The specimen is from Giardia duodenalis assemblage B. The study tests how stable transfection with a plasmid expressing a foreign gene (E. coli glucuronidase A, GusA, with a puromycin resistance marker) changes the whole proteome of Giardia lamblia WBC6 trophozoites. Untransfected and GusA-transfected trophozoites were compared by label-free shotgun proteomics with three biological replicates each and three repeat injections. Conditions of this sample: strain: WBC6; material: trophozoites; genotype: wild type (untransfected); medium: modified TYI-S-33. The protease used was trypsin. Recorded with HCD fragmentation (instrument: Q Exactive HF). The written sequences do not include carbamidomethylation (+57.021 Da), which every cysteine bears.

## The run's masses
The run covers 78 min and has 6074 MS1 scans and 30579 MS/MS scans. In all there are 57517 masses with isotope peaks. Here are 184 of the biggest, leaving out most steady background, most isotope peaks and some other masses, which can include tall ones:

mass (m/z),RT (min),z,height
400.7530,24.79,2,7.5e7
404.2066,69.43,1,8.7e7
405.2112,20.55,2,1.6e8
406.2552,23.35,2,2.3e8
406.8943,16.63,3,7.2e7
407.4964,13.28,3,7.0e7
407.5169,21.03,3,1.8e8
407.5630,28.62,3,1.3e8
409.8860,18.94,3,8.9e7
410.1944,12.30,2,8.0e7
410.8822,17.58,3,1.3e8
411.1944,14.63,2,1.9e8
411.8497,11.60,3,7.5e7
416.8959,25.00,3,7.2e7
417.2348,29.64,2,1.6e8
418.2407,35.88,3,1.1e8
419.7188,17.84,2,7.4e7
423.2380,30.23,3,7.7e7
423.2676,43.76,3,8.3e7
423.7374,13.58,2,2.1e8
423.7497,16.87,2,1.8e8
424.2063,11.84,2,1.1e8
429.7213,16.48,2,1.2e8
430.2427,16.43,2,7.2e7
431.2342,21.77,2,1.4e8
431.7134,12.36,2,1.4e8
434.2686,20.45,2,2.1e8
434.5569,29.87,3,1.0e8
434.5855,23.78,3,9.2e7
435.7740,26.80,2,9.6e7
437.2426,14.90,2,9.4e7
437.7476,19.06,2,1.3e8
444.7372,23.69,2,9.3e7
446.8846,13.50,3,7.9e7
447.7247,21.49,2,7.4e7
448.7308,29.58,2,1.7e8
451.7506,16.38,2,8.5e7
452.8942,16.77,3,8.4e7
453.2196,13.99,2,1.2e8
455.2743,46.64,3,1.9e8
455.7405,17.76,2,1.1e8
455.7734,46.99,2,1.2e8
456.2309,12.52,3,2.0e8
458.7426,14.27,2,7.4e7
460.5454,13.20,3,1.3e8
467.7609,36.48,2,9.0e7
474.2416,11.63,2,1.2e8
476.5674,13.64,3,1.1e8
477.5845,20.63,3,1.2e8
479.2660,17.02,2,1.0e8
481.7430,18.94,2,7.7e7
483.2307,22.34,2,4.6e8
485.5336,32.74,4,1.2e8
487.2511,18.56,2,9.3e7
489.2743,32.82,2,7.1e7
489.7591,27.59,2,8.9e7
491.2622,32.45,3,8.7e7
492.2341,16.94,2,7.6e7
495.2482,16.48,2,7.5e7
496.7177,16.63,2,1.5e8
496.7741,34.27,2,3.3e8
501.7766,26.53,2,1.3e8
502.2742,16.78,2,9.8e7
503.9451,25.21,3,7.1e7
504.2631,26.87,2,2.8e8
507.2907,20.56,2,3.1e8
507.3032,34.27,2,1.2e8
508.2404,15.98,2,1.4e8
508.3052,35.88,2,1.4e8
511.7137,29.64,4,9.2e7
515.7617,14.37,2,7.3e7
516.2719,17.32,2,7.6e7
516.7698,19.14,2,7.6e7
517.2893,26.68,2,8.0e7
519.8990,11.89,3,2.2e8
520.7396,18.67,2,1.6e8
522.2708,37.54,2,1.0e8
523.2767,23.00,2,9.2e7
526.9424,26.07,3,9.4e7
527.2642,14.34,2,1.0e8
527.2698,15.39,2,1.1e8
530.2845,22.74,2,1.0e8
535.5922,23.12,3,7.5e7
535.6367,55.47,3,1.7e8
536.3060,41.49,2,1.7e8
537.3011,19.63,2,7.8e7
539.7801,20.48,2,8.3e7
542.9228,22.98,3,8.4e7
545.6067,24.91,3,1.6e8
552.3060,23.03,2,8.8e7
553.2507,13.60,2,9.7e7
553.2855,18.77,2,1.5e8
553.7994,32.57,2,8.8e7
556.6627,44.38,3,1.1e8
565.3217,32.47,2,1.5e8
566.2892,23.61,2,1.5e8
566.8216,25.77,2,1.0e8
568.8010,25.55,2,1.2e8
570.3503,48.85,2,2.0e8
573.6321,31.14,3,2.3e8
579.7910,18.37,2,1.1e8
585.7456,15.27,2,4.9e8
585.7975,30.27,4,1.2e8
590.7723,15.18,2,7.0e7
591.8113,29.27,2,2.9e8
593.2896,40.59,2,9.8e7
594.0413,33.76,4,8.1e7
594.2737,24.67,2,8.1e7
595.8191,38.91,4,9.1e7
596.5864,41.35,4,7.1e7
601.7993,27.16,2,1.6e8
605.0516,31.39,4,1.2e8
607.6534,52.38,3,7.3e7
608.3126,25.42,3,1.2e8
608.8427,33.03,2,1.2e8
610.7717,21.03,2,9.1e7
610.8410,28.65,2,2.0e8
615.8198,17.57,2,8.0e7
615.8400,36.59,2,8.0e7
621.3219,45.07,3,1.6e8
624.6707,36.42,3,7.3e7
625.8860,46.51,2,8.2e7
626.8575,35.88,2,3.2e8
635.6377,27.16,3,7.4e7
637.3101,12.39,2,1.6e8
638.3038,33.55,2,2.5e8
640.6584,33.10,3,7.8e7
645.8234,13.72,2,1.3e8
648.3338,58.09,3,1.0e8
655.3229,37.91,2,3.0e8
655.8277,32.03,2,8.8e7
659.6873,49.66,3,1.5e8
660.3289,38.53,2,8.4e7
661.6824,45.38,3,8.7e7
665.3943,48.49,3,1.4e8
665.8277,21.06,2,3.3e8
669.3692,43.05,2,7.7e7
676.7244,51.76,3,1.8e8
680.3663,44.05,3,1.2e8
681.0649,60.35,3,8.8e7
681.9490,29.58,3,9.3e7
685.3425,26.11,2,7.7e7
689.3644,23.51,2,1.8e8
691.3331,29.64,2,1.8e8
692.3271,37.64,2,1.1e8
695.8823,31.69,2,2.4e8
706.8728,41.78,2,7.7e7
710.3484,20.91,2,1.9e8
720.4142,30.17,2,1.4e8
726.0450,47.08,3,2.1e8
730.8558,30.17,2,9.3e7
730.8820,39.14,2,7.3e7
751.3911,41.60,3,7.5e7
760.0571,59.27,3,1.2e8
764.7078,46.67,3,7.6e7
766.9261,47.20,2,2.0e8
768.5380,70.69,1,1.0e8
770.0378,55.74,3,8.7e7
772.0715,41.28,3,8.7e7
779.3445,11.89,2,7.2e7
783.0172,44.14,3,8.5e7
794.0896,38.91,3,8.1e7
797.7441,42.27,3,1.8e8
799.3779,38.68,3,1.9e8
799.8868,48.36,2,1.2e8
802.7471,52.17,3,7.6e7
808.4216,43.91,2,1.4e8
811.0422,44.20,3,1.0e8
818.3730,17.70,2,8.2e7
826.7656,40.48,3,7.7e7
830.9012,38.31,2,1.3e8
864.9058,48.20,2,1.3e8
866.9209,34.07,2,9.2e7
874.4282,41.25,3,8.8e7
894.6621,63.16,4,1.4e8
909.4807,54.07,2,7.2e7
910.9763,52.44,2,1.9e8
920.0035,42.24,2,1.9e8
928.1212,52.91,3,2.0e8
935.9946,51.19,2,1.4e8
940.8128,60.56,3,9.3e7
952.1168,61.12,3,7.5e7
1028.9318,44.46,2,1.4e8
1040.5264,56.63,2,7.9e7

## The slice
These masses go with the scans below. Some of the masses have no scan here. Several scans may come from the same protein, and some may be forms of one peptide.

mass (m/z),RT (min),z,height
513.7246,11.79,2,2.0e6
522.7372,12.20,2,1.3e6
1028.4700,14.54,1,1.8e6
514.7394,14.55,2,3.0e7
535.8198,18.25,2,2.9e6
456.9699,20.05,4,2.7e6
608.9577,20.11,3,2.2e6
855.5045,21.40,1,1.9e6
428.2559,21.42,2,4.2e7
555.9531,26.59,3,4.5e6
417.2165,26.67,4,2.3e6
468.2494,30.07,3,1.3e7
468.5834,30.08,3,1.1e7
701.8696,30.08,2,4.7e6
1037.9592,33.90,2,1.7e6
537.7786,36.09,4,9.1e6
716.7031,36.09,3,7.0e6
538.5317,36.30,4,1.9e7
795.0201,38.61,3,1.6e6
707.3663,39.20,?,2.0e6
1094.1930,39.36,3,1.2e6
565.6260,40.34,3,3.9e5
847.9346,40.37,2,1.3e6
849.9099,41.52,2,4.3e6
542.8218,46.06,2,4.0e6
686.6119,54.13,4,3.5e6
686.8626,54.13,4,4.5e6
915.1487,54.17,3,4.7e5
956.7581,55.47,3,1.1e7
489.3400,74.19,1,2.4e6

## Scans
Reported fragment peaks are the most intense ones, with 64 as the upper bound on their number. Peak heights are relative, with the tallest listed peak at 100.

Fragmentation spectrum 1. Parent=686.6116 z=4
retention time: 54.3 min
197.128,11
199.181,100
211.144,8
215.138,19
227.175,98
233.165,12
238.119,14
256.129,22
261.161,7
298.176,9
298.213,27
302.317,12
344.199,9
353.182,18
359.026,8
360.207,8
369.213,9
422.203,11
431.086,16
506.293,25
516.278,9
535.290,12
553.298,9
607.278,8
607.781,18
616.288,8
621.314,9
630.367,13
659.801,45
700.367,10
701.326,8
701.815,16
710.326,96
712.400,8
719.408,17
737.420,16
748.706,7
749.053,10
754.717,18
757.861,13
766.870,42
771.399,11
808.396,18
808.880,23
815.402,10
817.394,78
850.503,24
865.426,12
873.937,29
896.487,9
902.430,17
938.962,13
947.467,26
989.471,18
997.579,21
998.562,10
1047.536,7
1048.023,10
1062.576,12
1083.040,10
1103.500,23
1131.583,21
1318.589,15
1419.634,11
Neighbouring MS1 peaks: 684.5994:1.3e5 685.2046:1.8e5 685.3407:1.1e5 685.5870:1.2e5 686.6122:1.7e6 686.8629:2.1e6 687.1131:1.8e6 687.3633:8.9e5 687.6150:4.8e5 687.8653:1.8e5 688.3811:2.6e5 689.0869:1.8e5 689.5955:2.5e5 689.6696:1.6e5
Proposed peptides:
* LLAPSPASLFLTLTSQNSSGHDGSSKK (secure, 99%)
Annotated peaks: 197.128 is int(LT-H2O), 199.181 is a2, 215.138 is int(LT), 227.175 is b2, 233.165 is int(LF-CO), 238.119 is int(APS-H2O), 256.129 is int(APS), 261.161 is int(LF), 298.213 is b3, 353.182 is int(APSP), 369.213 is int(LAPS), 506.293 is y5, 516.278 is int(PASLF), 553.298 is int(PSPASL), 607.278 is y12-H2O++, 607.781 is y12-NH3++, 616.288 is y12++, 621.314 is y6, 659.801 is y13++, 701.326 is y14-H2O++, 701.815 is y14-NH3++, 710.326 is y14++, 719.408 is b8-H2O, 737.420 is b8, 754.717 is y22+++, 757.861 is y15-H2O++, 766.870 is y15++, 808.396 is y16-H2O++, 808.880 is y16-NH3++, 815.402 is y8, 817.394 is y16++, 850.503 is b9, 865.426 is y17-NH3++, 873.937 is y17++, 902.430 is y9, 938.962 is y18-NH3++, 947.467 is y18++, 989.471 is y10, 997.579 is b10, 1047.536 is y20++, 1083.040 is y21++, 1103.500 is y11, 1131.583 is y22++, 1318.589 is y13, 1419.634 is y14

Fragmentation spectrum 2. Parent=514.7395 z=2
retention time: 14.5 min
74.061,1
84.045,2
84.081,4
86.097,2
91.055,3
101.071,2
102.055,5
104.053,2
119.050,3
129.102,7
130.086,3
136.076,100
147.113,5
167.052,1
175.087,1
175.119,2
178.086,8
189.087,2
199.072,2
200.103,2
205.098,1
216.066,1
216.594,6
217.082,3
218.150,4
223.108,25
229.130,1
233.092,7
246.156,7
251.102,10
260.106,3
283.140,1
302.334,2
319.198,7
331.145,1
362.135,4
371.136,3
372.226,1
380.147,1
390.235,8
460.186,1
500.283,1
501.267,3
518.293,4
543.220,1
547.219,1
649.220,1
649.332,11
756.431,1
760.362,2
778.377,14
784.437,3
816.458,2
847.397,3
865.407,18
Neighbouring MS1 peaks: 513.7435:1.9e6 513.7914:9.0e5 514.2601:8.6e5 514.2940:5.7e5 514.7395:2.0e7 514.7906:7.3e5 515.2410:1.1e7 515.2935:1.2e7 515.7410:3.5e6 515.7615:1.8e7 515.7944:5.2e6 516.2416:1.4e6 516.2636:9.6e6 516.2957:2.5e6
Proposed peptides:
* YSEMQATAK (secure, 99%)
Annotated peaks: 74.061 is imm(T), 84.045 is imm(E-H2O), 84.081 is imm(K-NH3), 101.071 is imm(Q), 102.055 is imm(E), 104.053 is imm(M), 129.102 is y1-H2O, 130.086 is y1-NH3, 136.076 is imm(Y), 147.113 is y1, 189.087 is int(SE-CO), 199.072 is int(SE-H2O), 200.103 is int(QA), 217.082 is int(SE), 218.150 is y2, 223.108 is a2, 233.092 is b2-H2O, 251.102 is b2, 260.106 is int(MQ), 319.198 is y3, 331.145 is int(MQA), 362.135 is b3-H2O, 372.226 is y4-H2O, 380.147 is b3, 390.235 is y4, 460.186 is int(EMQA), 500.283 is y5-H2O, 501.267 is y5-NH3, 518.293 is y5, 649.332 is y6, 760.362 is y7-H2O, 778.377 is y7, 847.397 is y8-H2O, 865.407 is y8

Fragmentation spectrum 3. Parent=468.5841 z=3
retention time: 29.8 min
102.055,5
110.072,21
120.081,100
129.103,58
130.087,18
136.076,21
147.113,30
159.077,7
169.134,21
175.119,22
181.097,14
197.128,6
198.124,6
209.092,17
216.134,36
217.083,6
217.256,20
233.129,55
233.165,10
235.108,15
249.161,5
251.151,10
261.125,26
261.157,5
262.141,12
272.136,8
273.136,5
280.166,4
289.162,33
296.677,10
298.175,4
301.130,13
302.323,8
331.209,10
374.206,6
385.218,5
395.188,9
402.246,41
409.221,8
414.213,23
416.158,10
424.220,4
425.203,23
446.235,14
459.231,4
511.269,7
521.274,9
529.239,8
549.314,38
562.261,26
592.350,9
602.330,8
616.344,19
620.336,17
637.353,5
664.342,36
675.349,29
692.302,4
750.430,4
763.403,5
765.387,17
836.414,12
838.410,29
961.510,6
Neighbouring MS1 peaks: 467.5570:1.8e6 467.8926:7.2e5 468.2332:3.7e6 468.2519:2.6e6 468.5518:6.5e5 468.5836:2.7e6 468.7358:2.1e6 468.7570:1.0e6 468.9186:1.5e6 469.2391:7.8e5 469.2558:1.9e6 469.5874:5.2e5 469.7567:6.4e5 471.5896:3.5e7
Proposed peptides:
* EPSKPVTDFLNR at M+1 (secure, 99%)
Annotated peaks: 102.055 is a1, 120.081 is imm(F), 175.119 is y1, 209.092 is b2-H2O, 272.136 is y2-NH3, 280.166 is int(PVT-H2O), 289.162 is y2, 298.175 is int(PVT), 385.218 is y3-NH3, 402.246 is y3, 424.220 is b4-H2O, 425.203 is b4-NH3, 521.274 is b5-H2O, 549.314 is y4, 620.336 is b6-H2O, 637.353 is y11++, 664.342 is y5, 765.387 is y6, 836.414 is b8-H2O, 961.510 is y8

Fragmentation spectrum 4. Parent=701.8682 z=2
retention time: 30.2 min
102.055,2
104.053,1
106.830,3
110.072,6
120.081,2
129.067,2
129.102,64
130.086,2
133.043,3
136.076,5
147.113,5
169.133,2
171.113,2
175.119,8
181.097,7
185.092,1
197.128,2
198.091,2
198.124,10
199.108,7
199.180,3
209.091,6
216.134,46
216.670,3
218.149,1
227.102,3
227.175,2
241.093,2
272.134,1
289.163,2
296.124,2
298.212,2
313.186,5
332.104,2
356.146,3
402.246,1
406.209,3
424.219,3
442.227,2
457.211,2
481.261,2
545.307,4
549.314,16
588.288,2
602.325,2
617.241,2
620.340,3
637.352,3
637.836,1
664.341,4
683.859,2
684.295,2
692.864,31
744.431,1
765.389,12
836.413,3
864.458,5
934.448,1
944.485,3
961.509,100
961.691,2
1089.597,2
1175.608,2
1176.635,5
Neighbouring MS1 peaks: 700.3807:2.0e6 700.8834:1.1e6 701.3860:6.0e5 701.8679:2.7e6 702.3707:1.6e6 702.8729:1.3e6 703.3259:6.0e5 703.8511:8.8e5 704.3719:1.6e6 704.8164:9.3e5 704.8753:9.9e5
Proposed peptides:
* EPSKPVTDFLNR (secure, 99%)
Annotated peaks: 102.055 is a1, 120.081 is imm(F), 169.133 is int(PV-CO), 175.119 is y1, 185.092 is int(PS), 197.128 is int(PV), 198.124 is int(SK-H2O), 199.108 is a2, 209.091 is b2-H2O, 216.134 is int(SK), 227.102 is b2, 272.134 is y2-NH3, 289.163 is y2, 296.124 is b3-H2O, 313.186 is int(PSK), 402.246 is y3, 424.219 is b4-H2O, 442.227 is b4, 481.261 is y8++, 545.307 is y9++, 549.314 is y4, 620.340 is b6-H2O, 637.352 is y11++, 664.341 is y5, 692.864 is precursor-H2O++, 765.389 is y6, 836.413 is b8-H2O, 864.458 is y7, 944.485 is y8-NH3, 961.509 is y8, 1089.597 is y9, 1176.635 is y10

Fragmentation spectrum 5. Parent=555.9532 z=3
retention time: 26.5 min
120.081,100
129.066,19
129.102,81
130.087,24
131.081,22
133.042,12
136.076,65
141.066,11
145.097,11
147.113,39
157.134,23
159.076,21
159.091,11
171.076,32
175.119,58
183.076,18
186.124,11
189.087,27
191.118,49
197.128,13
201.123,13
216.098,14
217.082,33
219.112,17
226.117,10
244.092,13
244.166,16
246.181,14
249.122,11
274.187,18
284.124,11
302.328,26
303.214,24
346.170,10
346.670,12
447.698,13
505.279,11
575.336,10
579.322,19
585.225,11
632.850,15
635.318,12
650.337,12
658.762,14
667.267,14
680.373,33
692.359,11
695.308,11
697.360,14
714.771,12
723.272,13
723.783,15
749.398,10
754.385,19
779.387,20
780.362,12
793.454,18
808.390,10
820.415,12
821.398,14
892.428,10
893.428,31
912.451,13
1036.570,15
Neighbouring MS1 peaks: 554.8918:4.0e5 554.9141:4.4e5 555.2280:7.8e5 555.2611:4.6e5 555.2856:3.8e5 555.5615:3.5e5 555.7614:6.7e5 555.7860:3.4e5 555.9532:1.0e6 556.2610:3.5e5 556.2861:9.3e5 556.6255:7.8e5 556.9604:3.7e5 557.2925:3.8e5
Proposed peptides:
* GTNEDIDKLTFEKR (secure, 99%)
Annotated peaks: 120.081 is imm(F), 131.081 is a2, 141.066 is b2-H2O, 159.076 is b2, 175.119 is y1, 303.214 is y2, 575.336 is y9++, 579.322 is y4, 632.850 is y10++, 680.373 is y5, 697.360 is y11++, 754.385 is y12++, 793.454 is y6, 1036.570 is y8

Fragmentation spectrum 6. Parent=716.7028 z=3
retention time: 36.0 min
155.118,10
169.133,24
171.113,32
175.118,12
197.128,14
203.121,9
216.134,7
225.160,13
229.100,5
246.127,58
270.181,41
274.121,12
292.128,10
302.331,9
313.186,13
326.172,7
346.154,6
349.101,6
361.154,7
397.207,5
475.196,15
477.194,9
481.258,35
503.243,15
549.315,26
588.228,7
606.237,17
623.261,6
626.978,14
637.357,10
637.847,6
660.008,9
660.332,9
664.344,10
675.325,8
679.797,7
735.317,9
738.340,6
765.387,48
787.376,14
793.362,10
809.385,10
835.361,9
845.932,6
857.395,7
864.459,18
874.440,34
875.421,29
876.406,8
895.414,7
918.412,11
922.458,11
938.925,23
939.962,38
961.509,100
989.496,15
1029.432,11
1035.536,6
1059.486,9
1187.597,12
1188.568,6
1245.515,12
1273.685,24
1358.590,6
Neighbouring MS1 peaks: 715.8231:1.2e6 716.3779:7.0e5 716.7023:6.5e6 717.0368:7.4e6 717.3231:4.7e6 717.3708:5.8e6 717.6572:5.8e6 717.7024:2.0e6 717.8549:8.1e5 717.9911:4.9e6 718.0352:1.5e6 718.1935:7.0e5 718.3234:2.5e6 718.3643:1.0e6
Relative to scan 4, the neutral mass is about 745.36 Da heavier. Recurring here: that scan's y1, y4, y5, y6, y7, y8 and y8++. Moved by the same mass: scan 4's b4 to 1187.597 (b11 here).
Proposed peptides:
* GLVMGCKEPSKPVTDFLNR (secure, 99%)
Annotated peaks: 169.133 is int(PV-CO), 171.113 is b2, 175.118 is y1, 197.128 is int(PV), 216.134 is int(SK), 270.181 is b3, 313.186 is int(PSK), 346.154 is int(GCK), 349.101 is int(MGC), 475.196 is int(GCKE), 477.194 is int(MGCK), 481.258 is y8++, 549.315 is y4, 626.978 is y16+++, 664.344 is y5, 765.387 is y6, 845.932 is y14++, 857.395 is b8-H2O, 864.459 is y7, 874.440 is y15++, 939.962 is y16++, 961.509 is y8, 989.496 is y17++, 1059.486 is b10, 1187.597 is b11, 1273.685 is y11

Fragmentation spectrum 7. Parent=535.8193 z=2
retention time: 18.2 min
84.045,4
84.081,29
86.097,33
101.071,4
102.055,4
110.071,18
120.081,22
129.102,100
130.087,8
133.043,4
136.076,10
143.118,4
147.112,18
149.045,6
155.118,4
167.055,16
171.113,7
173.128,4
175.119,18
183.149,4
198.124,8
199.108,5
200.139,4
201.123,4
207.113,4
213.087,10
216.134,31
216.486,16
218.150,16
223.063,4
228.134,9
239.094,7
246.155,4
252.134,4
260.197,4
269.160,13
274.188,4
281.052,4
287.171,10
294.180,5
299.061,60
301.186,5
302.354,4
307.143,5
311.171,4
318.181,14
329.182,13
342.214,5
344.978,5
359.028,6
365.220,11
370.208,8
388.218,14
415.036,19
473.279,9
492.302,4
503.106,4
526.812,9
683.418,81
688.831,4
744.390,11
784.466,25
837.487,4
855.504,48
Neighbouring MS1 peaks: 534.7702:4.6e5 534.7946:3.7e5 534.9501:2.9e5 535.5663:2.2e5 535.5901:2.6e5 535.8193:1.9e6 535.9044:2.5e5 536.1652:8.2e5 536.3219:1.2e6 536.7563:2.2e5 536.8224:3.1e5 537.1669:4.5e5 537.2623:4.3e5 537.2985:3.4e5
Proposed peptides:
* SKATPLGAVAR (secure, 99%)
Annotated peaks: 84.081 is imm(K-NH3), 86.097 is imm(L/I), 175.119 is y1, 198.124 is b2-H2O, 199.108 is b2-NH3, 216.134 is b2, 228.134 is int(GAV), 246.155 is y2, 269.160 is b3-H2O, 287.171 is b3, 301.186 is int(KAT), 342.214 is y7++, 370.208 is b4-H2O, 388.218 is b4, 473.279 is y5, 492.302 is y10++, 526.812 is precursor-H2O++, 683.418 is y7, 784.466 is y8, 837.487 is y9-H2O, 855.504 is y9

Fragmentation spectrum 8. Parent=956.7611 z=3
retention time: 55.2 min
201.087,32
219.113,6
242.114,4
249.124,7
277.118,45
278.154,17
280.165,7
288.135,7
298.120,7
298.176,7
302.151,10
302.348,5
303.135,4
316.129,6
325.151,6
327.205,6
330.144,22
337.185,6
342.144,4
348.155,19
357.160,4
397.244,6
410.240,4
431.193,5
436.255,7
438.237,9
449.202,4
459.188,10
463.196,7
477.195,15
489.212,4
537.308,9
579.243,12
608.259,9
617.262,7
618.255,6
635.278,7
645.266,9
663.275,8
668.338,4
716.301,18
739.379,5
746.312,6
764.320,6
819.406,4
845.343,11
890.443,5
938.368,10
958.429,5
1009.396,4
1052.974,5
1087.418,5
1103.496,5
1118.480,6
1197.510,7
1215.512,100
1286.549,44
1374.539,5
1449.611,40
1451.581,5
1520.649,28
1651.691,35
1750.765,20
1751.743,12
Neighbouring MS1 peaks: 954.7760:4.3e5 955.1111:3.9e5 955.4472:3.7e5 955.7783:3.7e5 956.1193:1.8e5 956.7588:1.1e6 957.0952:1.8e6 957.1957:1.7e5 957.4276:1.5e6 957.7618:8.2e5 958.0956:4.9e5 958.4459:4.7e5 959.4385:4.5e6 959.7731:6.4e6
Proposed peptides:
* EAFEWTGPSIVMAYAPCIEHGEDMK (secure, 99%)
Annotated peaks: 201.087 is b2, 219.113 is int(AF), 242.114 is int(GPS), 249.124 is int(FE-CO), 277.118 is int(FE), 278.154 is y2, 280.165 is int(PSI-H2O), 288.135 is int(WT), 298.120 is int(EW-H2O), 298.176 is int(PSI), 302.151 is int(VMA), 316.129 is int(EW), 330.144 is b3-H2O, 348.155 is b3, 397.244 is int(PSIV), 449.202 is a4, 459.188 is b4-H2O, 463.196 is int(FEW), 477.195 is b4, 579.243 is y5, 608.259 is y10++, 635.278 is a5, 645.266 is b5-H2O, 663.275 is b5, 716.301 is y6, 746.312 is b6-H2O, 764.320 is b6, 845.343 is y7, 958.429 is y8, 1052.974 is y19++, 1103.496 is y20++, 1197.510 is y10-H2O, 1215.512 is y10, 1286.549 is y11, 1449.611 is y12, 1520.649 is y13, 1651.691 is y14, 1750.765 is y15

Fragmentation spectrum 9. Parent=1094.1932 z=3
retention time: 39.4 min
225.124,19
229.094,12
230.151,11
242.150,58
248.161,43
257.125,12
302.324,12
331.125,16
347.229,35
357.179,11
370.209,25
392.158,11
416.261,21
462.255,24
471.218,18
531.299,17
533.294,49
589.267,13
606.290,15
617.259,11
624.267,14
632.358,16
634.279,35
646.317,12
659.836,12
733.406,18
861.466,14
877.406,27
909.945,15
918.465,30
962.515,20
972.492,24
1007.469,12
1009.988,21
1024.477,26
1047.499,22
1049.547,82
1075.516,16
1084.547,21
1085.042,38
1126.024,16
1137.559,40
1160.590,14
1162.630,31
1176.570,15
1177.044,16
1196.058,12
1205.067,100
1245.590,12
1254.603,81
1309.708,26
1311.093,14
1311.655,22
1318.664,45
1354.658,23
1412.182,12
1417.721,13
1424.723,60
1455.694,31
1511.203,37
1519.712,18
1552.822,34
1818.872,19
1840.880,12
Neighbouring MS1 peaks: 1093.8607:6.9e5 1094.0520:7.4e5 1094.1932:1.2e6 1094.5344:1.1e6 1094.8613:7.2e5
Proposed peptides:
* IQQSDSIVGTTMAESGEQVGTLEGSKDDIQR at M+1 (secure, 99%)
Annotated peaks: 225.124 is b2-NH3, 242.150 is b2, 257.125 is int(QQ), 331.125 is int(QSD), 357.179 is int(EQV), 370.209 is b3, 416.261 is y3, 646.317 is y5, 659.836 is y12++, 909.945 is y17++, 918.465 is y8, 1009.988 is y19++, 1047.499 is y9, 1075.516 is y20++, 1126.024 is y21++, 1160.590 is y10, 1176.570 is y22++, 1196.058 is y23-H2O++, 1205.067 is y23++, 1245.590 is y24-H2O++, 1254.603 is y24++, 1318.664 is y12, 1354.658 is y26++, 1412.182 is y27++, 1417.721 is y13, 1455.694 is y28++, 1511.203 is y29-NH3++, 1519.712 is y29++, 1818.872 is y17

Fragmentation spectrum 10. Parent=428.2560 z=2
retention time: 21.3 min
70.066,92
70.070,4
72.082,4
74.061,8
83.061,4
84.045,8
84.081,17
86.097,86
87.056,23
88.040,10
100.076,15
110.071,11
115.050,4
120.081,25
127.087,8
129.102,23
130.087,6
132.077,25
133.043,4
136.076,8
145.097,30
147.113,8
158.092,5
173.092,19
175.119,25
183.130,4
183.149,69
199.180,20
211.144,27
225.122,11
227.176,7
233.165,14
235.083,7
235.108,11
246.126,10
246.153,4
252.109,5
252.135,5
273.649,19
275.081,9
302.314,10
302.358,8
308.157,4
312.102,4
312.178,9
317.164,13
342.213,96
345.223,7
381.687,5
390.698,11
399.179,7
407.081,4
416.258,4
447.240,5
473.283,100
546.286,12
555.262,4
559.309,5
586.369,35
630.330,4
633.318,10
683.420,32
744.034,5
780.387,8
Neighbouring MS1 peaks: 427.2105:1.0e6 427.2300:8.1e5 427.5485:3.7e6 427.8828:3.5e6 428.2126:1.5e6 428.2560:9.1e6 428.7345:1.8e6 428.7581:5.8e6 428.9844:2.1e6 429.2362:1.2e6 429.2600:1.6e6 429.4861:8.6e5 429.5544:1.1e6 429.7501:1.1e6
Compared with scan 7, the neutral mass is about 215.13 Da lighter. Recurring here: that scan's y1, y2, y5, y7 and y7++. Moved by the same mass: that scan's b4 to 173.092 (b2 here).
Proposed peptides:
* ATPLGAVAR (secure, 99%)
Annotated peaks: 70.066 is imm(P), 72.082 is imm(V), 74.061 is imm(T), 86.097 is imm(L/I), 145.097 is a2, 158.092 is y1-NH3, 173.092 is b2, 175.119 is y1, 183.149 is int(PL-CO), 211.144 is int(PL), 246.153 is y2, 252.135 is b3-H2O, 342.213 is y7++, 345.223 is y3, 416.258 is y4, 473.283 is y5, 586.369 is y6, 683.420 is y7

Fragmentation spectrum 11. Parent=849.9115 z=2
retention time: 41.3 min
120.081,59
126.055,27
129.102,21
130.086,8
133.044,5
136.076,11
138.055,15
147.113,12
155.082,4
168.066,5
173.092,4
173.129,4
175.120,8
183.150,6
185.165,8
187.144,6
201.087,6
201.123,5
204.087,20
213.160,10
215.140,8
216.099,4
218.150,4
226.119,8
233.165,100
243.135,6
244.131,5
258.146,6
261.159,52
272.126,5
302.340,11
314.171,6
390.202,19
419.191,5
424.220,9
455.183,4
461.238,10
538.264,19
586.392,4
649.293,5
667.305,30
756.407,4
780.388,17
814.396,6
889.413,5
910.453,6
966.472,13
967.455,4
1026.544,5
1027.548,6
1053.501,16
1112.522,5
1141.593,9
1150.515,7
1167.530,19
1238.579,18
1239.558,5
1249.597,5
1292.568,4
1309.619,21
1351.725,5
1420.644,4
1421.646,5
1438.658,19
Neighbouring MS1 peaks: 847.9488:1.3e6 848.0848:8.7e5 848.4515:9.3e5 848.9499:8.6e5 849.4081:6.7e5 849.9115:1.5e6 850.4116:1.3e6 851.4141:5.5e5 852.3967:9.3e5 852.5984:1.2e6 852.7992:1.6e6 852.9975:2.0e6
Proposed peptides:
* FIEAANSWIENYNK (secure, 99%)
Annotated peaks: 120.081 is imm(F), 129.102 is y1-H2O, 130.086 is y1-NH3, 136.076 is imm(Y), 147.113 is y1, 173.092 is int(EA-CO), 201.087 is int(EA), 215.140 is int(IE-CO), 233.165 is a2, 243.135 is int(IE), 244.131 is y2-NH3, 261.159 is b2, 272.126 is int(EAA), 314.171 is int(IEA), 390.202 is b3, 424.220 is y3, 461.238 is b4, 538.264 is y4, 649.293 is y5-H2O, 667.305 is y5, 780.388 is y6, 966.472 is y7, 1053.501 is y8, 1150.515 is y9-NH3, 1167.530 is y9, 1238.579 is y10, 1309.619 is y11, 1420.644 is b12-H2O, 1421.646 is b12-NH3, 1438.658 is b12

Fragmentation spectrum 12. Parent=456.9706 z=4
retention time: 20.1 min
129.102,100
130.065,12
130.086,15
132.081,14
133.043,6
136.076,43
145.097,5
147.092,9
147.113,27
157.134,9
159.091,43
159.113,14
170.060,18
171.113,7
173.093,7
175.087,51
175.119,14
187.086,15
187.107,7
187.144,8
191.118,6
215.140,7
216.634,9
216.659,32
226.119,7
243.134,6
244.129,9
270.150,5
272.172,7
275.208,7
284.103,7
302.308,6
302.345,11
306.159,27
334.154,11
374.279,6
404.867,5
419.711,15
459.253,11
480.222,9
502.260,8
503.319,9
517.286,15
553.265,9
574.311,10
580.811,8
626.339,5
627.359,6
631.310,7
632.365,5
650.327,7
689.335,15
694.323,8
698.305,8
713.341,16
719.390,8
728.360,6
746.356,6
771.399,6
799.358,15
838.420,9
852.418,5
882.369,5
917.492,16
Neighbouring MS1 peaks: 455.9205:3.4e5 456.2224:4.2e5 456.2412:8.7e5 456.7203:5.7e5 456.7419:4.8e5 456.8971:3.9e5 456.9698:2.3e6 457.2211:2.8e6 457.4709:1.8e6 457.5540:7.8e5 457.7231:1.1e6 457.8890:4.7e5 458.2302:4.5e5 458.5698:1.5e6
Proposed peptides:
* FWNGCDKPTSEEVKK (secure, 99%)
Annotated peaks: 129.102 is y1-H2O, 130.086 is y1-NH3, 133.043 is imm(C(cam)), 147.113 is y1, 159.091 is imm(W), 275.208 is y2, 306.159 is a2, 334.154 is b2, 374.279 is y3, 459.253 is y8++, 503.319 is y4, 580.811 is y10++, 632.365 is y5, 689.335 is y12++, 719.390 is y6, 746.356 is y13++, 917.492 is y8

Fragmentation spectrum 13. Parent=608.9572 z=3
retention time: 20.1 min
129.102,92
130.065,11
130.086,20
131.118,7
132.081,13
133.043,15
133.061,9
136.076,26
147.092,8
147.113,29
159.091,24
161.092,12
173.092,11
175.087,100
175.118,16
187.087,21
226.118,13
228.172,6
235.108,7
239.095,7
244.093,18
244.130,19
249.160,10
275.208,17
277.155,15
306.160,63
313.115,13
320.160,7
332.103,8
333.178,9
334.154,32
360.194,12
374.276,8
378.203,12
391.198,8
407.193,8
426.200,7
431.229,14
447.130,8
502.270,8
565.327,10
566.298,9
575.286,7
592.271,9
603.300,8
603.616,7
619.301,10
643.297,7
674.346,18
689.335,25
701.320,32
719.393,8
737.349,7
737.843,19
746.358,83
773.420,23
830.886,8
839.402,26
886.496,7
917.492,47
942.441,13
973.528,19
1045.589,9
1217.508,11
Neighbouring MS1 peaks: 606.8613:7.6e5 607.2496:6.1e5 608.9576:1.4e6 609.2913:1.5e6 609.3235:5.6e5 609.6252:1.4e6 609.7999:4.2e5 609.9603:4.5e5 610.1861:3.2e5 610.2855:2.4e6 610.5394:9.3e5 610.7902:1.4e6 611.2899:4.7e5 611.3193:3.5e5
Same neutral mass as scan 12, in a different charge state and at about the same time. Shared peaks include that scan's b2, y1, y2, y3, y6, y8, y12++ and y13++.
Proposed peptides:
* FWNGCDKPTSEEVKK (secure, 99%)
Annotated peaks: 129.102 is y1-H2O, 130.086 is y1-NH3, 133.043 is imm(C(cam)), 147.113 is y1, 159.091 is imm(W), 275.208 is y2, 306.160 is a2, 332.103 is int(NGC), 334.154 is b2, 374.276 is y3, 447.130 is int(NGCD), 643.297 is int(PTSEEV), 689.335 is y12++, 719.393 is y6, 737.349 is y13-H2O++, 737.843 is y13-NH3++, 746.358 is y13++, 839.402 is y14++, 917.492 is y8, 1045.589 is y9

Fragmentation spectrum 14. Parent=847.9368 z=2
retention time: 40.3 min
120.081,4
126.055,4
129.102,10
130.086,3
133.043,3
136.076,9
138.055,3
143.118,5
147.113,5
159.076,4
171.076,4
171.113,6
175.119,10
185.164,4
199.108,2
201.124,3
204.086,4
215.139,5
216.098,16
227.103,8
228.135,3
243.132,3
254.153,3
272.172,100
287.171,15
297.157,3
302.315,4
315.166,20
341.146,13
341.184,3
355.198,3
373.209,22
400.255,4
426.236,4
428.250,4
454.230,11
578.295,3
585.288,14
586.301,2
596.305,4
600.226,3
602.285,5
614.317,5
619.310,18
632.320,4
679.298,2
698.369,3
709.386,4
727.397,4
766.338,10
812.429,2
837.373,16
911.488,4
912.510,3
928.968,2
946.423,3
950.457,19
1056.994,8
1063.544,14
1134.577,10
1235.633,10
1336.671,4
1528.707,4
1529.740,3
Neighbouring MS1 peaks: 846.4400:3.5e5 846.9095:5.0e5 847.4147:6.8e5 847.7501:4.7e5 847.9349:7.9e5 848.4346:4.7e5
Proposed peptides:
* GLTSTTAILASEYDPR (secure, 99%)
Annotated peaks: 136.076 is imm(Y), 143.118 is a2, 159.076 is int(AS), 171.113 is b2, 175.119 is y1, 215.139 is int(LT), 254.153 is b3-H2O, 272.172 is y2, 341.184 is b4-H2O, 614.317 is b7-H2O, 632.320 is b7, 679.298 is y5, 727.397 is b8-H2O, 766.338 is y6, 837.373 is y7, 950.457 is y8, 1063.544 is y9, 1134.577 is y10, 1235.633 is y11, 1336.671 is y12

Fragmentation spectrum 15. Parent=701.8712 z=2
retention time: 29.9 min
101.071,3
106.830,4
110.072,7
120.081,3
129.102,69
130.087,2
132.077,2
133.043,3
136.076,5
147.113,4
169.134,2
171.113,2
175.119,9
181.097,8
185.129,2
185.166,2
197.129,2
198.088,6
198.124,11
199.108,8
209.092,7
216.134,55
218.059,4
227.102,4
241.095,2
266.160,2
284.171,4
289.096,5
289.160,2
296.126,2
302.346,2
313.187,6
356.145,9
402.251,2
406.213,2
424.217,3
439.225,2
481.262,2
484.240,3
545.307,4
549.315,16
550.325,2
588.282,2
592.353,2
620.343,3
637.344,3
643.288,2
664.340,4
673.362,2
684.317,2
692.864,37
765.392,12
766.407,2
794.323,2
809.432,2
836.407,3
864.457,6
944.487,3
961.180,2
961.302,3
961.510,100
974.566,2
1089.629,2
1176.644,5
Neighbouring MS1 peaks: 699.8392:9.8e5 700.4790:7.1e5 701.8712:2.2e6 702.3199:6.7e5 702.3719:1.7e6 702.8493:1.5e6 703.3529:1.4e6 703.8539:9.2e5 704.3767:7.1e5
Same precursor as scan 4 and at about the same time. Recurring here: that scan's y5, y6, y7, y8, y8++, y9++, y10 and y11++.
Proposed peptides:
* EPSKPVTDFLNR (secure, 99%)
Annotated peaks: 120.081 is imm(F), 169.134 is int(PV-CO), 175.119 is y1, 197.129 is int(PV), 198.124 is int(SK-H2O), 199.108 is a2, 209.092 is b2-H2O, 216.134 is int(SK), 227.102 is b2, 289.160 is y2, 296.126 is b3-H2O, 313.187 is int(PSK), 402.251 is y3, 424.217 is b4-H2O, 481.262 is y8++, 545.307 is y9++, 549.315 is y4, 620.343 is b6-H2O, 637.344 is y11++, 664.340 is y5, 692.864 is precursor-H2O++, 765.392 is y6, 836.407 is b8-H2O, 864.457 is y7, 944.487 is y8-NH3, 961.510 is y8, 1176.644 is y10

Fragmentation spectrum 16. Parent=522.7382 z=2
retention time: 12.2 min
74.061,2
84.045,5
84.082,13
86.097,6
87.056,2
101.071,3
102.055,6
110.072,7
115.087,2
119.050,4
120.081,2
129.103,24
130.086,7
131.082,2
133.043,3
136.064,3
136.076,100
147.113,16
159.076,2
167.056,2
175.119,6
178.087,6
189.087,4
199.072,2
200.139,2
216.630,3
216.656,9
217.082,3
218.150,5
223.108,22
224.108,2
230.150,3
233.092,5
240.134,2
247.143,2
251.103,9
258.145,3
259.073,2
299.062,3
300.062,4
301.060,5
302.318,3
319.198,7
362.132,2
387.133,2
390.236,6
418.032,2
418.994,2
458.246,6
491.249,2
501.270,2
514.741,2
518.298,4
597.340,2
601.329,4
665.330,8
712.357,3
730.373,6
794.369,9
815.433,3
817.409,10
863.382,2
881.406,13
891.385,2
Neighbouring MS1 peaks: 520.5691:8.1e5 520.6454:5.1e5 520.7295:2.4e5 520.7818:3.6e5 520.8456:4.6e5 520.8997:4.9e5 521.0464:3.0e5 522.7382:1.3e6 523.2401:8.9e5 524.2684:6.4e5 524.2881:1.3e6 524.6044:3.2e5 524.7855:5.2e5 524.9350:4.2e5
Relative to scan 2, the neutral mass is about 16.00 Da heavier. The peaks in common include that scan's b2, y1, y2, y3, y4 and y5. Shifted by that mass: that scan's y6 to 665.330, y7 to 794.369, y8 to 881.406.
Proposed peptides:
* YSEM[Oxidation]QATAK (secure, 99%)
Annotated peaks: 74.061 is imm(T), 84.045 is imm(E-H2O), 84.082 is imm(K-NH3), 101.071 is imm(Q), 102.055 is imm(E), 129.103 is y1-H2O, 130.086 is y1-NH3, 136.076 is imm(Y), 147.113 is y1, 189.087 is int(SE-CO), 199.072 is int(SE-H2O), 200.139 is y2-H2O, 217.082 is int(SE), 218.150 is y2, 223.108 is a2, 233.092 is b2-H2O, 251.103 is b2, 319.198 is y3, 362.132 is b3-H2O, 390.236 is y4, 501.270 is y5-NH3, 518.298 is y5, 601.329 is y6-CH4SO, 665.330 is y6, 730.373 is y7-CH4SO, 794.369 is y7, 817.409 is y8-CH4SO, 881.406 is y8

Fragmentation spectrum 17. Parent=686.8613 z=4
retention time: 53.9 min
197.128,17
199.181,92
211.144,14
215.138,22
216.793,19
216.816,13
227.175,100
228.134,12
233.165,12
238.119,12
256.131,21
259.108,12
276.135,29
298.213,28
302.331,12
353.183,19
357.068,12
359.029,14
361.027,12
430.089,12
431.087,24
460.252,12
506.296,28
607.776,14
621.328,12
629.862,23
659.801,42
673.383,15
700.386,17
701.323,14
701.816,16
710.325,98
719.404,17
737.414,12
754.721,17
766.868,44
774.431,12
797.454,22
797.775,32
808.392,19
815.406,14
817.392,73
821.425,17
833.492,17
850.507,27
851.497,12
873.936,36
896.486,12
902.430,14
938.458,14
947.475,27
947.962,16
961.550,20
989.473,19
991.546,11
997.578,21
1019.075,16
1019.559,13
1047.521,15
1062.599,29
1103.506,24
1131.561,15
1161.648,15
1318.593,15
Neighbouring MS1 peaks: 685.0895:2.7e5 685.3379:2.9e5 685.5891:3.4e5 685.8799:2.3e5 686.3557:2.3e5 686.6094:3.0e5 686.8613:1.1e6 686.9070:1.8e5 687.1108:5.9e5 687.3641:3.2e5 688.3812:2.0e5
Proposed peptides:
* LLAPSPASLFLTLTSQNSSGHDGSSKK at M+1 (secure, 99%)
Annotated peaks: 197.128 is int(LT-H2O), 199.181 is a2, 215.138 is int(LT), 227.175 is b2, 238.119 is int(APS-H2O), 256.131 is int(APS), 298.213 is b3, 353.183 is int(APSP), 506.296 is y5, 607.776 is y12-NH3++, 621.328 is y6, 659.801 is y13++, 701.323 is y14-H2O++, 701.816 is y14-NH3++, 710.325 is y14++, 719.404 is b8-H2O, 737.414 is b8, 754.721 is y22+++, 766.868 is y15++, 808.392 is y16-H2O++, 815.406 is y8, 817.392 is y16++, 850.507 is b9, 873.936 is y17++, 902.430 is y9, 938.458 is y18-H2O++, 947.475 is y18++, 989.473 is y10, 997.578 is b10, 1047.521 is y20++, 1103.506 is y11, 1131.561 is y22++, 1318.593 is y13

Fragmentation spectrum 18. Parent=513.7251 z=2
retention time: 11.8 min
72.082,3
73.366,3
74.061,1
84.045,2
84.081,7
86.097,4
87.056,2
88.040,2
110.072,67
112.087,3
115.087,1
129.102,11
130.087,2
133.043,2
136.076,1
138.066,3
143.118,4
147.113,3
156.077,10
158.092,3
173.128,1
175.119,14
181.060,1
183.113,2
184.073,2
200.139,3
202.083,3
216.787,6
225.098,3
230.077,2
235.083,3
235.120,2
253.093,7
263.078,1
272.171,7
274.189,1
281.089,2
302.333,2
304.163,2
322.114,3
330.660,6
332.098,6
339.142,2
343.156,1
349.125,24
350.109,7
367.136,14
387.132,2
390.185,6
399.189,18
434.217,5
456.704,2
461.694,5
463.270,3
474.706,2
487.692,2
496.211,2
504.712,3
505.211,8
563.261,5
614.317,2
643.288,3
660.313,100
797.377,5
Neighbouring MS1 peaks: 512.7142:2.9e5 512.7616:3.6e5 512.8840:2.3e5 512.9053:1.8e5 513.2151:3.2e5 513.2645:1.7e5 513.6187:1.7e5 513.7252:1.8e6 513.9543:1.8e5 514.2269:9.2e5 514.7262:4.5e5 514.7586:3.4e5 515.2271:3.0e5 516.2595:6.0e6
Proposed peptides:
* NDHPECVR (secure, 99%)
Annotated peaks: 72.082 is imm(V), 84.045 is imm(E-H2O), 87.056 is a1, 88.040 is imm(D), 110.072 is imm(H), 112.087 is imm(R-NH3), 133.043 is imm(C(cam)), 158.092 is y1-NH3, 175.119 is y1, 202.083 is a2, 225.098 is int(DH-CO), 230.077 is b2, 235.120 is int(HP), 253.093 is int(DH), 274.189 is y2, 330.660 is y5++, 339.142 is a3, 349.125 is b3-H2O, 350.109 is b3-NH3, 367.136 is b3, 387.132 is int(PEC), 390.185 is y6-H2O++, 399.189 is y6++, 434.217 is y3, 456.704 is y7++, 505.211 is precursor-NH3++, 563.261 is y4, 643.288 is y5-NH3, 660.313 is y5, 797.377 is y6

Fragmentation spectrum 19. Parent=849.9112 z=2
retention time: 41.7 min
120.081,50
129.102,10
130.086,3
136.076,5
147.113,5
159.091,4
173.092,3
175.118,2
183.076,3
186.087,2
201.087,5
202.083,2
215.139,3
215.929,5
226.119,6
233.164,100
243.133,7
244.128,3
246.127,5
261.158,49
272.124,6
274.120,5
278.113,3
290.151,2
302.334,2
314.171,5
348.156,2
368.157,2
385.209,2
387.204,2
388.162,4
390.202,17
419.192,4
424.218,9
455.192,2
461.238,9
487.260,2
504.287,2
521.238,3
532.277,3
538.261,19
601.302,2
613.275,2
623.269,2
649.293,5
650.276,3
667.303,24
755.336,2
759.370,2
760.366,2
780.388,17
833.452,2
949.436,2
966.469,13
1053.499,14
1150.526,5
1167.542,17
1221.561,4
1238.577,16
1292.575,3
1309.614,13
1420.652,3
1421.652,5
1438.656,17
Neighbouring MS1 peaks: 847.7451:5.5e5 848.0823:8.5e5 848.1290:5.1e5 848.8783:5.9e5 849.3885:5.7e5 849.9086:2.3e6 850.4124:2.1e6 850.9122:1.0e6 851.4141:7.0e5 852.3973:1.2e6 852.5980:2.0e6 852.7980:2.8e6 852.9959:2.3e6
The same precursor as scan 11 and at about the same time. Shared peaks include that scan's y4, y5, y6, y7, y8, y9, y10 and y11.
Proposed peptides:
* FIEAANSWIENYNK (secure, 99%)
Annotated peaks: 120.081 is imm(F), 129.102 is y1-H2O, 130.086 is y1-NH3, 136.076 is imm(Y), 147.113 is y1, 159.091 is imm(W), 173.092 is int(EA-CO), 183.076 is int(EA-H2O), 186.087 is int(AN), 201.087 is int(EA), 202.083 is int(NS), 215.139 is int(IE-CO), 233.164 is a2, 243.133 is int(IE), 244.128 is y2-NH3, 261.158 is b2, 272.124 is int(EAA), 274.120 is int(SW), 278.113 is int(NY), 314.171 is int(IEA), 385.209 is int(IEAA), 387.204 is int(SWI), 388.162 is int(NSW), 390.202 is b3, 424.218 is y3, 461.238 is b4, 521.238 is y4-NH3, 532.277 is b5, 538.261 is y4, 649.293 is y5-H2O, 650.276 is y5-NH3, 667.303 is y5, 780.388 is y6, 949.436 is y7-NH3, 966.469 is y7, 1053.499 is y8, 1167.542 is y9, 1221.561 is y10-NH3, 1238.577 is y10, 1309.614 is y11, 1420.652 is b12-H2O, 1438.656 is b12

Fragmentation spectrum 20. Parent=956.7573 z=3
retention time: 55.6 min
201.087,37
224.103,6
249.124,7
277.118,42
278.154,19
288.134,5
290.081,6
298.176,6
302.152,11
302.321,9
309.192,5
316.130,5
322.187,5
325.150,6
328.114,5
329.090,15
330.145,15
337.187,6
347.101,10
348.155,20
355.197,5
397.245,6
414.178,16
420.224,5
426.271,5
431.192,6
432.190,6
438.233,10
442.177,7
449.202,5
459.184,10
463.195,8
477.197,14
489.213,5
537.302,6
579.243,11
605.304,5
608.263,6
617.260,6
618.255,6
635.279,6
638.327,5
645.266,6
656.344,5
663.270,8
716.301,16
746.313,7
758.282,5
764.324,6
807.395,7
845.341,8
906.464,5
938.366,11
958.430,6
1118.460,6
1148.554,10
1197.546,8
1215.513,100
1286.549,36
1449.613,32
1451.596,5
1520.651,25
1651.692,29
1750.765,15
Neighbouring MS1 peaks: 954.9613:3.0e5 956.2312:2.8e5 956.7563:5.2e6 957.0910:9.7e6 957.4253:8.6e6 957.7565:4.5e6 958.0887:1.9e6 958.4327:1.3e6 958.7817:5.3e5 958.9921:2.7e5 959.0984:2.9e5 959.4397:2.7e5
The same precursor as scan 8 and at about the same time. The peaks in common include scan 8's y8, y10, y10++, y11, y12, y13, y14 and y15.
Proposed peptides:
* EAFEWTGPSIVMAYAPCIEHGEDMK (secure, 99%)
Annotated peaks: 201.087 is b2, 249.124 is int(FE-CO), 277.118 is int(FE), 278.154 is y2, 288.134 is int(WT), 298.176 is int(PSI), 302.152 is int(VMA), 316.130 is int(EW), 330.145 is b3-H2O, 348.155 is b3, 355.197 is int(GPSI), 397.245 is int(PSIV), 449.202 is a4, 459.184 is b4-H2O, 463.195 is int(FEW), 477.197 is b4, 579.243 is y5, 608.263 is y10++, 635.279 is a5, 645.266 is b5-H2O, 663.270 is b5, 716.301 is y6, 746.313 is b6-H2O, 764.324 is b6, 845.341 is y7, 958.430 is y8, 1118.460 is y9, 1215.513 is y10, 1286.549 is y11, 1449.613 is y12, 1520.651 is y13, 1651.692 is y14, 1750.765 is y15

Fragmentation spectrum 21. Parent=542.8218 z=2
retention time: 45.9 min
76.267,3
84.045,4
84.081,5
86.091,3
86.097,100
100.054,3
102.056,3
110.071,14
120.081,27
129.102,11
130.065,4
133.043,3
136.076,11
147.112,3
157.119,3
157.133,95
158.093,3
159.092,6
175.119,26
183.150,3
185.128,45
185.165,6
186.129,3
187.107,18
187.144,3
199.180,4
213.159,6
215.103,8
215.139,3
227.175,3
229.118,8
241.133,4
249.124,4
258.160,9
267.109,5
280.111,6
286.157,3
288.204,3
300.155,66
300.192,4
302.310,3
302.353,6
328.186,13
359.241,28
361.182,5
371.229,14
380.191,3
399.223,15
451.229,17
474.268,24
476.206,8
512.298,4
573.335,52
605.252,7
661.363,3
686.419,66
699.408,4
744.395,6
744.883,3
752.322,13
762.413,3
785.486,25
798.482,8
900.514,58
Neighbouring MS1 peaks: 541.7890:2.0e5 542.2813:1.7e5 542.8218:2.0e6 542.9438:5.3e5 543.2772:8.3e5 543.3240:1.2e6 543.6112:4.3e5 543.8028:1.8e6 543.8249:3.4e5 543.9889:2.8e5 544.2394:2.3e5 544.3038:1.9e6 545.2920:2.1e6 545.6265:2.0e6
Proposed peptides:
* ALDVLVDALR (secure, 99%)
Annotated peaks: 86.097 is imm(L/I), 157.133 is a2, 158.093 is y1-NH3, 175.119 is y1, 185.128 is b2, 185.165 is int(VL-CO), 186.129 is b2 iso1, 187.107 is int(DV-CO), 213.159 is int(VL), 215.103 is int(DV), 229.118 is int(LD), 288.204 is y2, 300.155 is b3, 328.186 is int(LDV), 359.241 is y3, 371.229 is a4, 399.223 is b4, 474.268 is y4, 573.335 is y5, 686.419 is y6, 785.486 is y7, 900.514 is y8

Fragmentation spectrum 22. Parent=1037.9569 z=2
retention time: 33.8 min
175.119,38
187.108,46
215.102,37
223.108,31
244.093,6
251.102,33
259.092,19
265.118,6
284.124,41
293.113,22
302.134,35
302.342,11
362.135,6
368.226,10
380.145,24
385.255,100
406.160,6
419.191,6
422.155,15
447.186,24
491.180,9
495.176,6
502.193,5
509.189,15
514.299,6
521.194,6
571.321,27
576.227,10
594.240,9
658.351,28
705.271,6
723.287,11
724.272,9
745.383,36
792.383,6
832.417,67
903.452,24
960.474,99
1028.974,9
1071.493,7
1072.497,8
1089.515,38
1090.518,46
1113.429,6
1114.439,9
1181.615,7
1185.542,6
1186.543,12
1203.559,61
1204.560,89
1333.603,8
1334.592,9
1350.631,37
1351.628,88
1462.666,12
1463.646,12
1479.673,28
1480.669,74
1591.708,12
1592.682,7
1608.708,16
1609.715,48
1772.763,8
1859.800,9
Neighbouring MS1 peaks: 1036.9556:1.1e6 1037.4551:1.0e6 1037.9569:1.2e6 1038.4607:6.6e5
Proposed peptides:
* DVSYEEFNEGASSSGEPIR at M+2 (secure, 99%)
Annotated peaks: 175.119 is y1, 187.108 is a2, 215.102 is b2, 223.108 is int(SY-CO), 244.093 is int(NE), 251.102 is int(SY), 259.092 is int(EE), 265.118 is int(YE-CO), 284.124 is b3-H2O, 293.113 is int(YE), 302.134 is b3, 362.135 is int(SYE-H2O), 368.226 is y3-NH3, 380.145 is int(SYE), 385.255 is y3, 406.160 is int(EEF), 422.155 is int(YEE), 447.186 is b4-H2O, 509.189 is int(SYEE), 514.299 is y4, 571.321 is y5, 576.227 is b5-H2O, 594.240 is b5, 658.351 is y6, 705.271 is b6-H2O, 723.287 is b6, 745.383 is y7, 832.417 is y8, 903.452 is y9, 960.474 is y10, 1072.497 is y11-NH3, 1089.515 is y11, 1090.518 is y11 iso1, 1113.429 is b9, 1114.439 is b9 iso1, 1185.542 is y12-H2O, 1186.543 is y12-NH3, 1203.559 is y12, 1204.560 is y12 iso1, 1333.603 is y13-NH3, 1350.631 is y13, 1351.628 is y13 iso1, 1479.673 is y14, 1480.669 is y14 iso1, 1608.708 is y15, 1609.715 is y15 iso1

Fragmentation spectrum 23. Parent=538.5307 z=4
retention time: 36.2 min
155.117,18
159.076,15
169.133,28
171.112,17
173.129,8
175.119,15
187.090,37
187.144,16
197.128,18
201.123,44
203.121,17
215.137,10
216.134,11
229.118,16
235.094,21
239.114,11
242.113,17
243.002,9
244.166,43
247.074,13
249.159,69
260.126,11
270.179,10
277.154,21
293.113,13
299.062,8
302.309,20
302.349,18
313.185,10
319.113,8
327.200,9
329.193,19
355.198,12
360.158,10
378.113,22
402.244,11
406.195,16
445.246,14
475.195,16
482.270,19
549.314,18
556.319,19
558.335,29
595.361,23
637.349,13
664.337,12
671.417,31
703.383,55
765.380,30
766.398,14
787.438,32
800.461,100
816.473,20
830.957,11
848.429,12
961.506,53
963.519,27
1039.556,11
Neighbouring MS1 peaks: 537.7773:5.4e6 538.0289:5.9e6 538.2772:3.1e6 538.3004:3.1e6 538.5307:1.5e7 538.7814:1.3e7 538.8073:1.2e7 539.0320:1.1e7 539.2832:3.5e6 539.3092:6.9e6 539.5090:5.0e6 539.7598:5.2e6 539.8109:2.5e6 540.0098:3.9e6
Proposed peptides:
* GLVMGCKEPSKPVTDFLNR at M+3 (probable, 90%)
Annotated peaks: 171.112 is b2, 175.119 is y1, 270.179 is b3, 402.244 is y3, 549.314 is y4, 637.349 is y11++, 664.337 is y5, 765.380 is y6, 961.506 is y8

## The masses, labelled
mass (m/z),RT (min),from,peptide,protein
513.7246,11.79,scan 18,NDHPECVR,-
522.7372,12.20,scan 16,YSEM[Oxidation]QATAK,Pyruvate dehydrogenase (Ferredoxin/flavodoxin-dependent) (A0A132NY12)
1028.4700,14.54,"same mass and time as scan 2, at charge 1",YSEMQATAK,Pyruvate dehydrogenase (Ferredoxin/flavodoxin-dependent) (A0A132NY12)
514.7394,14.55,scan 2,YSEMQATAK,Pyruvate dehydrogenase (Ferredoxin/flavodoxin-dependent) (A0A132NY12)
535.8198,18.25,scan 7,SKATPLGAVAR,Pyruvate dehydrogenase (Ferredoxin/flavodoxin-dependent) (A0A132NY12)
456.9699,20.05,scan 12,FWNGCDKPTSEEVKK,-
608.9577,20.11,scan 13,FWNGCDKPTSEEVKK,-
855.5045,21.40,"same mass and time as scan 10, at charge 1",ATPLGAVAR,Pyruvate dehydrogenase (Ferredoxin/flavodoxin-dependent) (A0A132NY12)
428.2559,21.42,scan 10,ATPLGAVAR,Pyruvate dehydrogenase (Ferredoxin/flavodoxin-dependent) (A0A132NY12)
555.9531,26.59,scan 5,GTNEDIDKLTFEKR,-
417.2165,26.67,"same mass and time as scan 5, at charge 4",GTNEDIDKLTFEKR,-
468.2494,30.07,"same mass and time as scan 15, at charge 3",EPSKPVTDFLNR,Pyruvate dehydrogenase (Ferredoxin/flavodoxin-dependent) (A0A132NY12)
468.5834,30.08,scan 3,EPSKPVTDFLNR at M+1,Pyruvate dehydrogenase (Ferredoxin/flavodoxin-dependent) (A0A132NY12)
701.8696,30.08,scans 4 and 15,EPSKPVTDFLNR,Pyruvate dehydrogenase (Ferredoxin/flavodoxin-dependent) (A0A132NY12)
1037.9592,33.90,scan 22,DVSYEEFNEGASSSGEPIR at M+2,-
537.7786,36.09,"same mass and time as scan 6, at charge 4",GLVMGCKEPSKPVTDFLNR,Pyruvate dehydrogenase (Ferredoxin/flavodoxin-dependent) (A0A132NY12)
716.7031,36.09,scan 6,GLVMGCKEPSKPVTDFLNR,Pyruvate dehydrogenase (Ferredoxin/flavodoxin-dependent) (A0A132NY12)
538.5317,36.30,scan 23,GLVMGCKEPSKPVTDFLNR at M+3,Pyruvate dehydrogenase (Ferredoxin/flavodoxin-dependent) (A0A132NY12)
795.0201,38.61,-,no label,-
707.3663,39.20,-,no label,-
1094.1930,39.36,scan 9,IQQSDSIVGTTMAESGEQVGTLEGSKDDIQR at M+1,-
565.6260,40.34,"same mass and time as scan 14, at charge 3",GLTSTTAILASEYDPR,-
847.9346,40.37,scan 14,GLTSTTAILASEYDPR,-
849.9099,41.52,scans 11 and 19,FIEAANSWIENYNK,Pyruvate dehydrogenase (Ferredoxin/flavodoxin-dependent) (A0A132NY12)
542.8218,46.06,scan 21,ALDVLVDALR,-
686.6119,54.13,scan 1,LLAPSPASLFLTLTSQNSSGHDGSSKK,-
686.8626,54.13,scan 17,LLAPSPASLFLTLTSQNSSGHDGSSKK at M+1,-
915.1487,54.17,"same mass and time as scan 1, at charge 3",LLAPSPASLFLTLTSQNSSGHDGSSKK,-
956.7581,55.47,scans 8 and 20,EAFEWTGPSIVMAYAPCIEHGEDMK,Pyruvate dehydrogenase (Ferredoxin/flavodoxin-dependent) (A0A132NY12)
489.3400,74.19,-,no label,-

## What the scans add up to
- Scans 2, 3, 4, 6, 7, 8, 10, 11, 15, 16, 19, 20 and 23: 7 peptides of Pyruvate dehydrogenase (Ferredoxin/flavodoxin-dependent) (QR46_1014, A0A132NY12). These scans cover residues 932-945, 1036-1046, 1089-1113, 1138-1156 and 1189-1197 of its 1199 residues.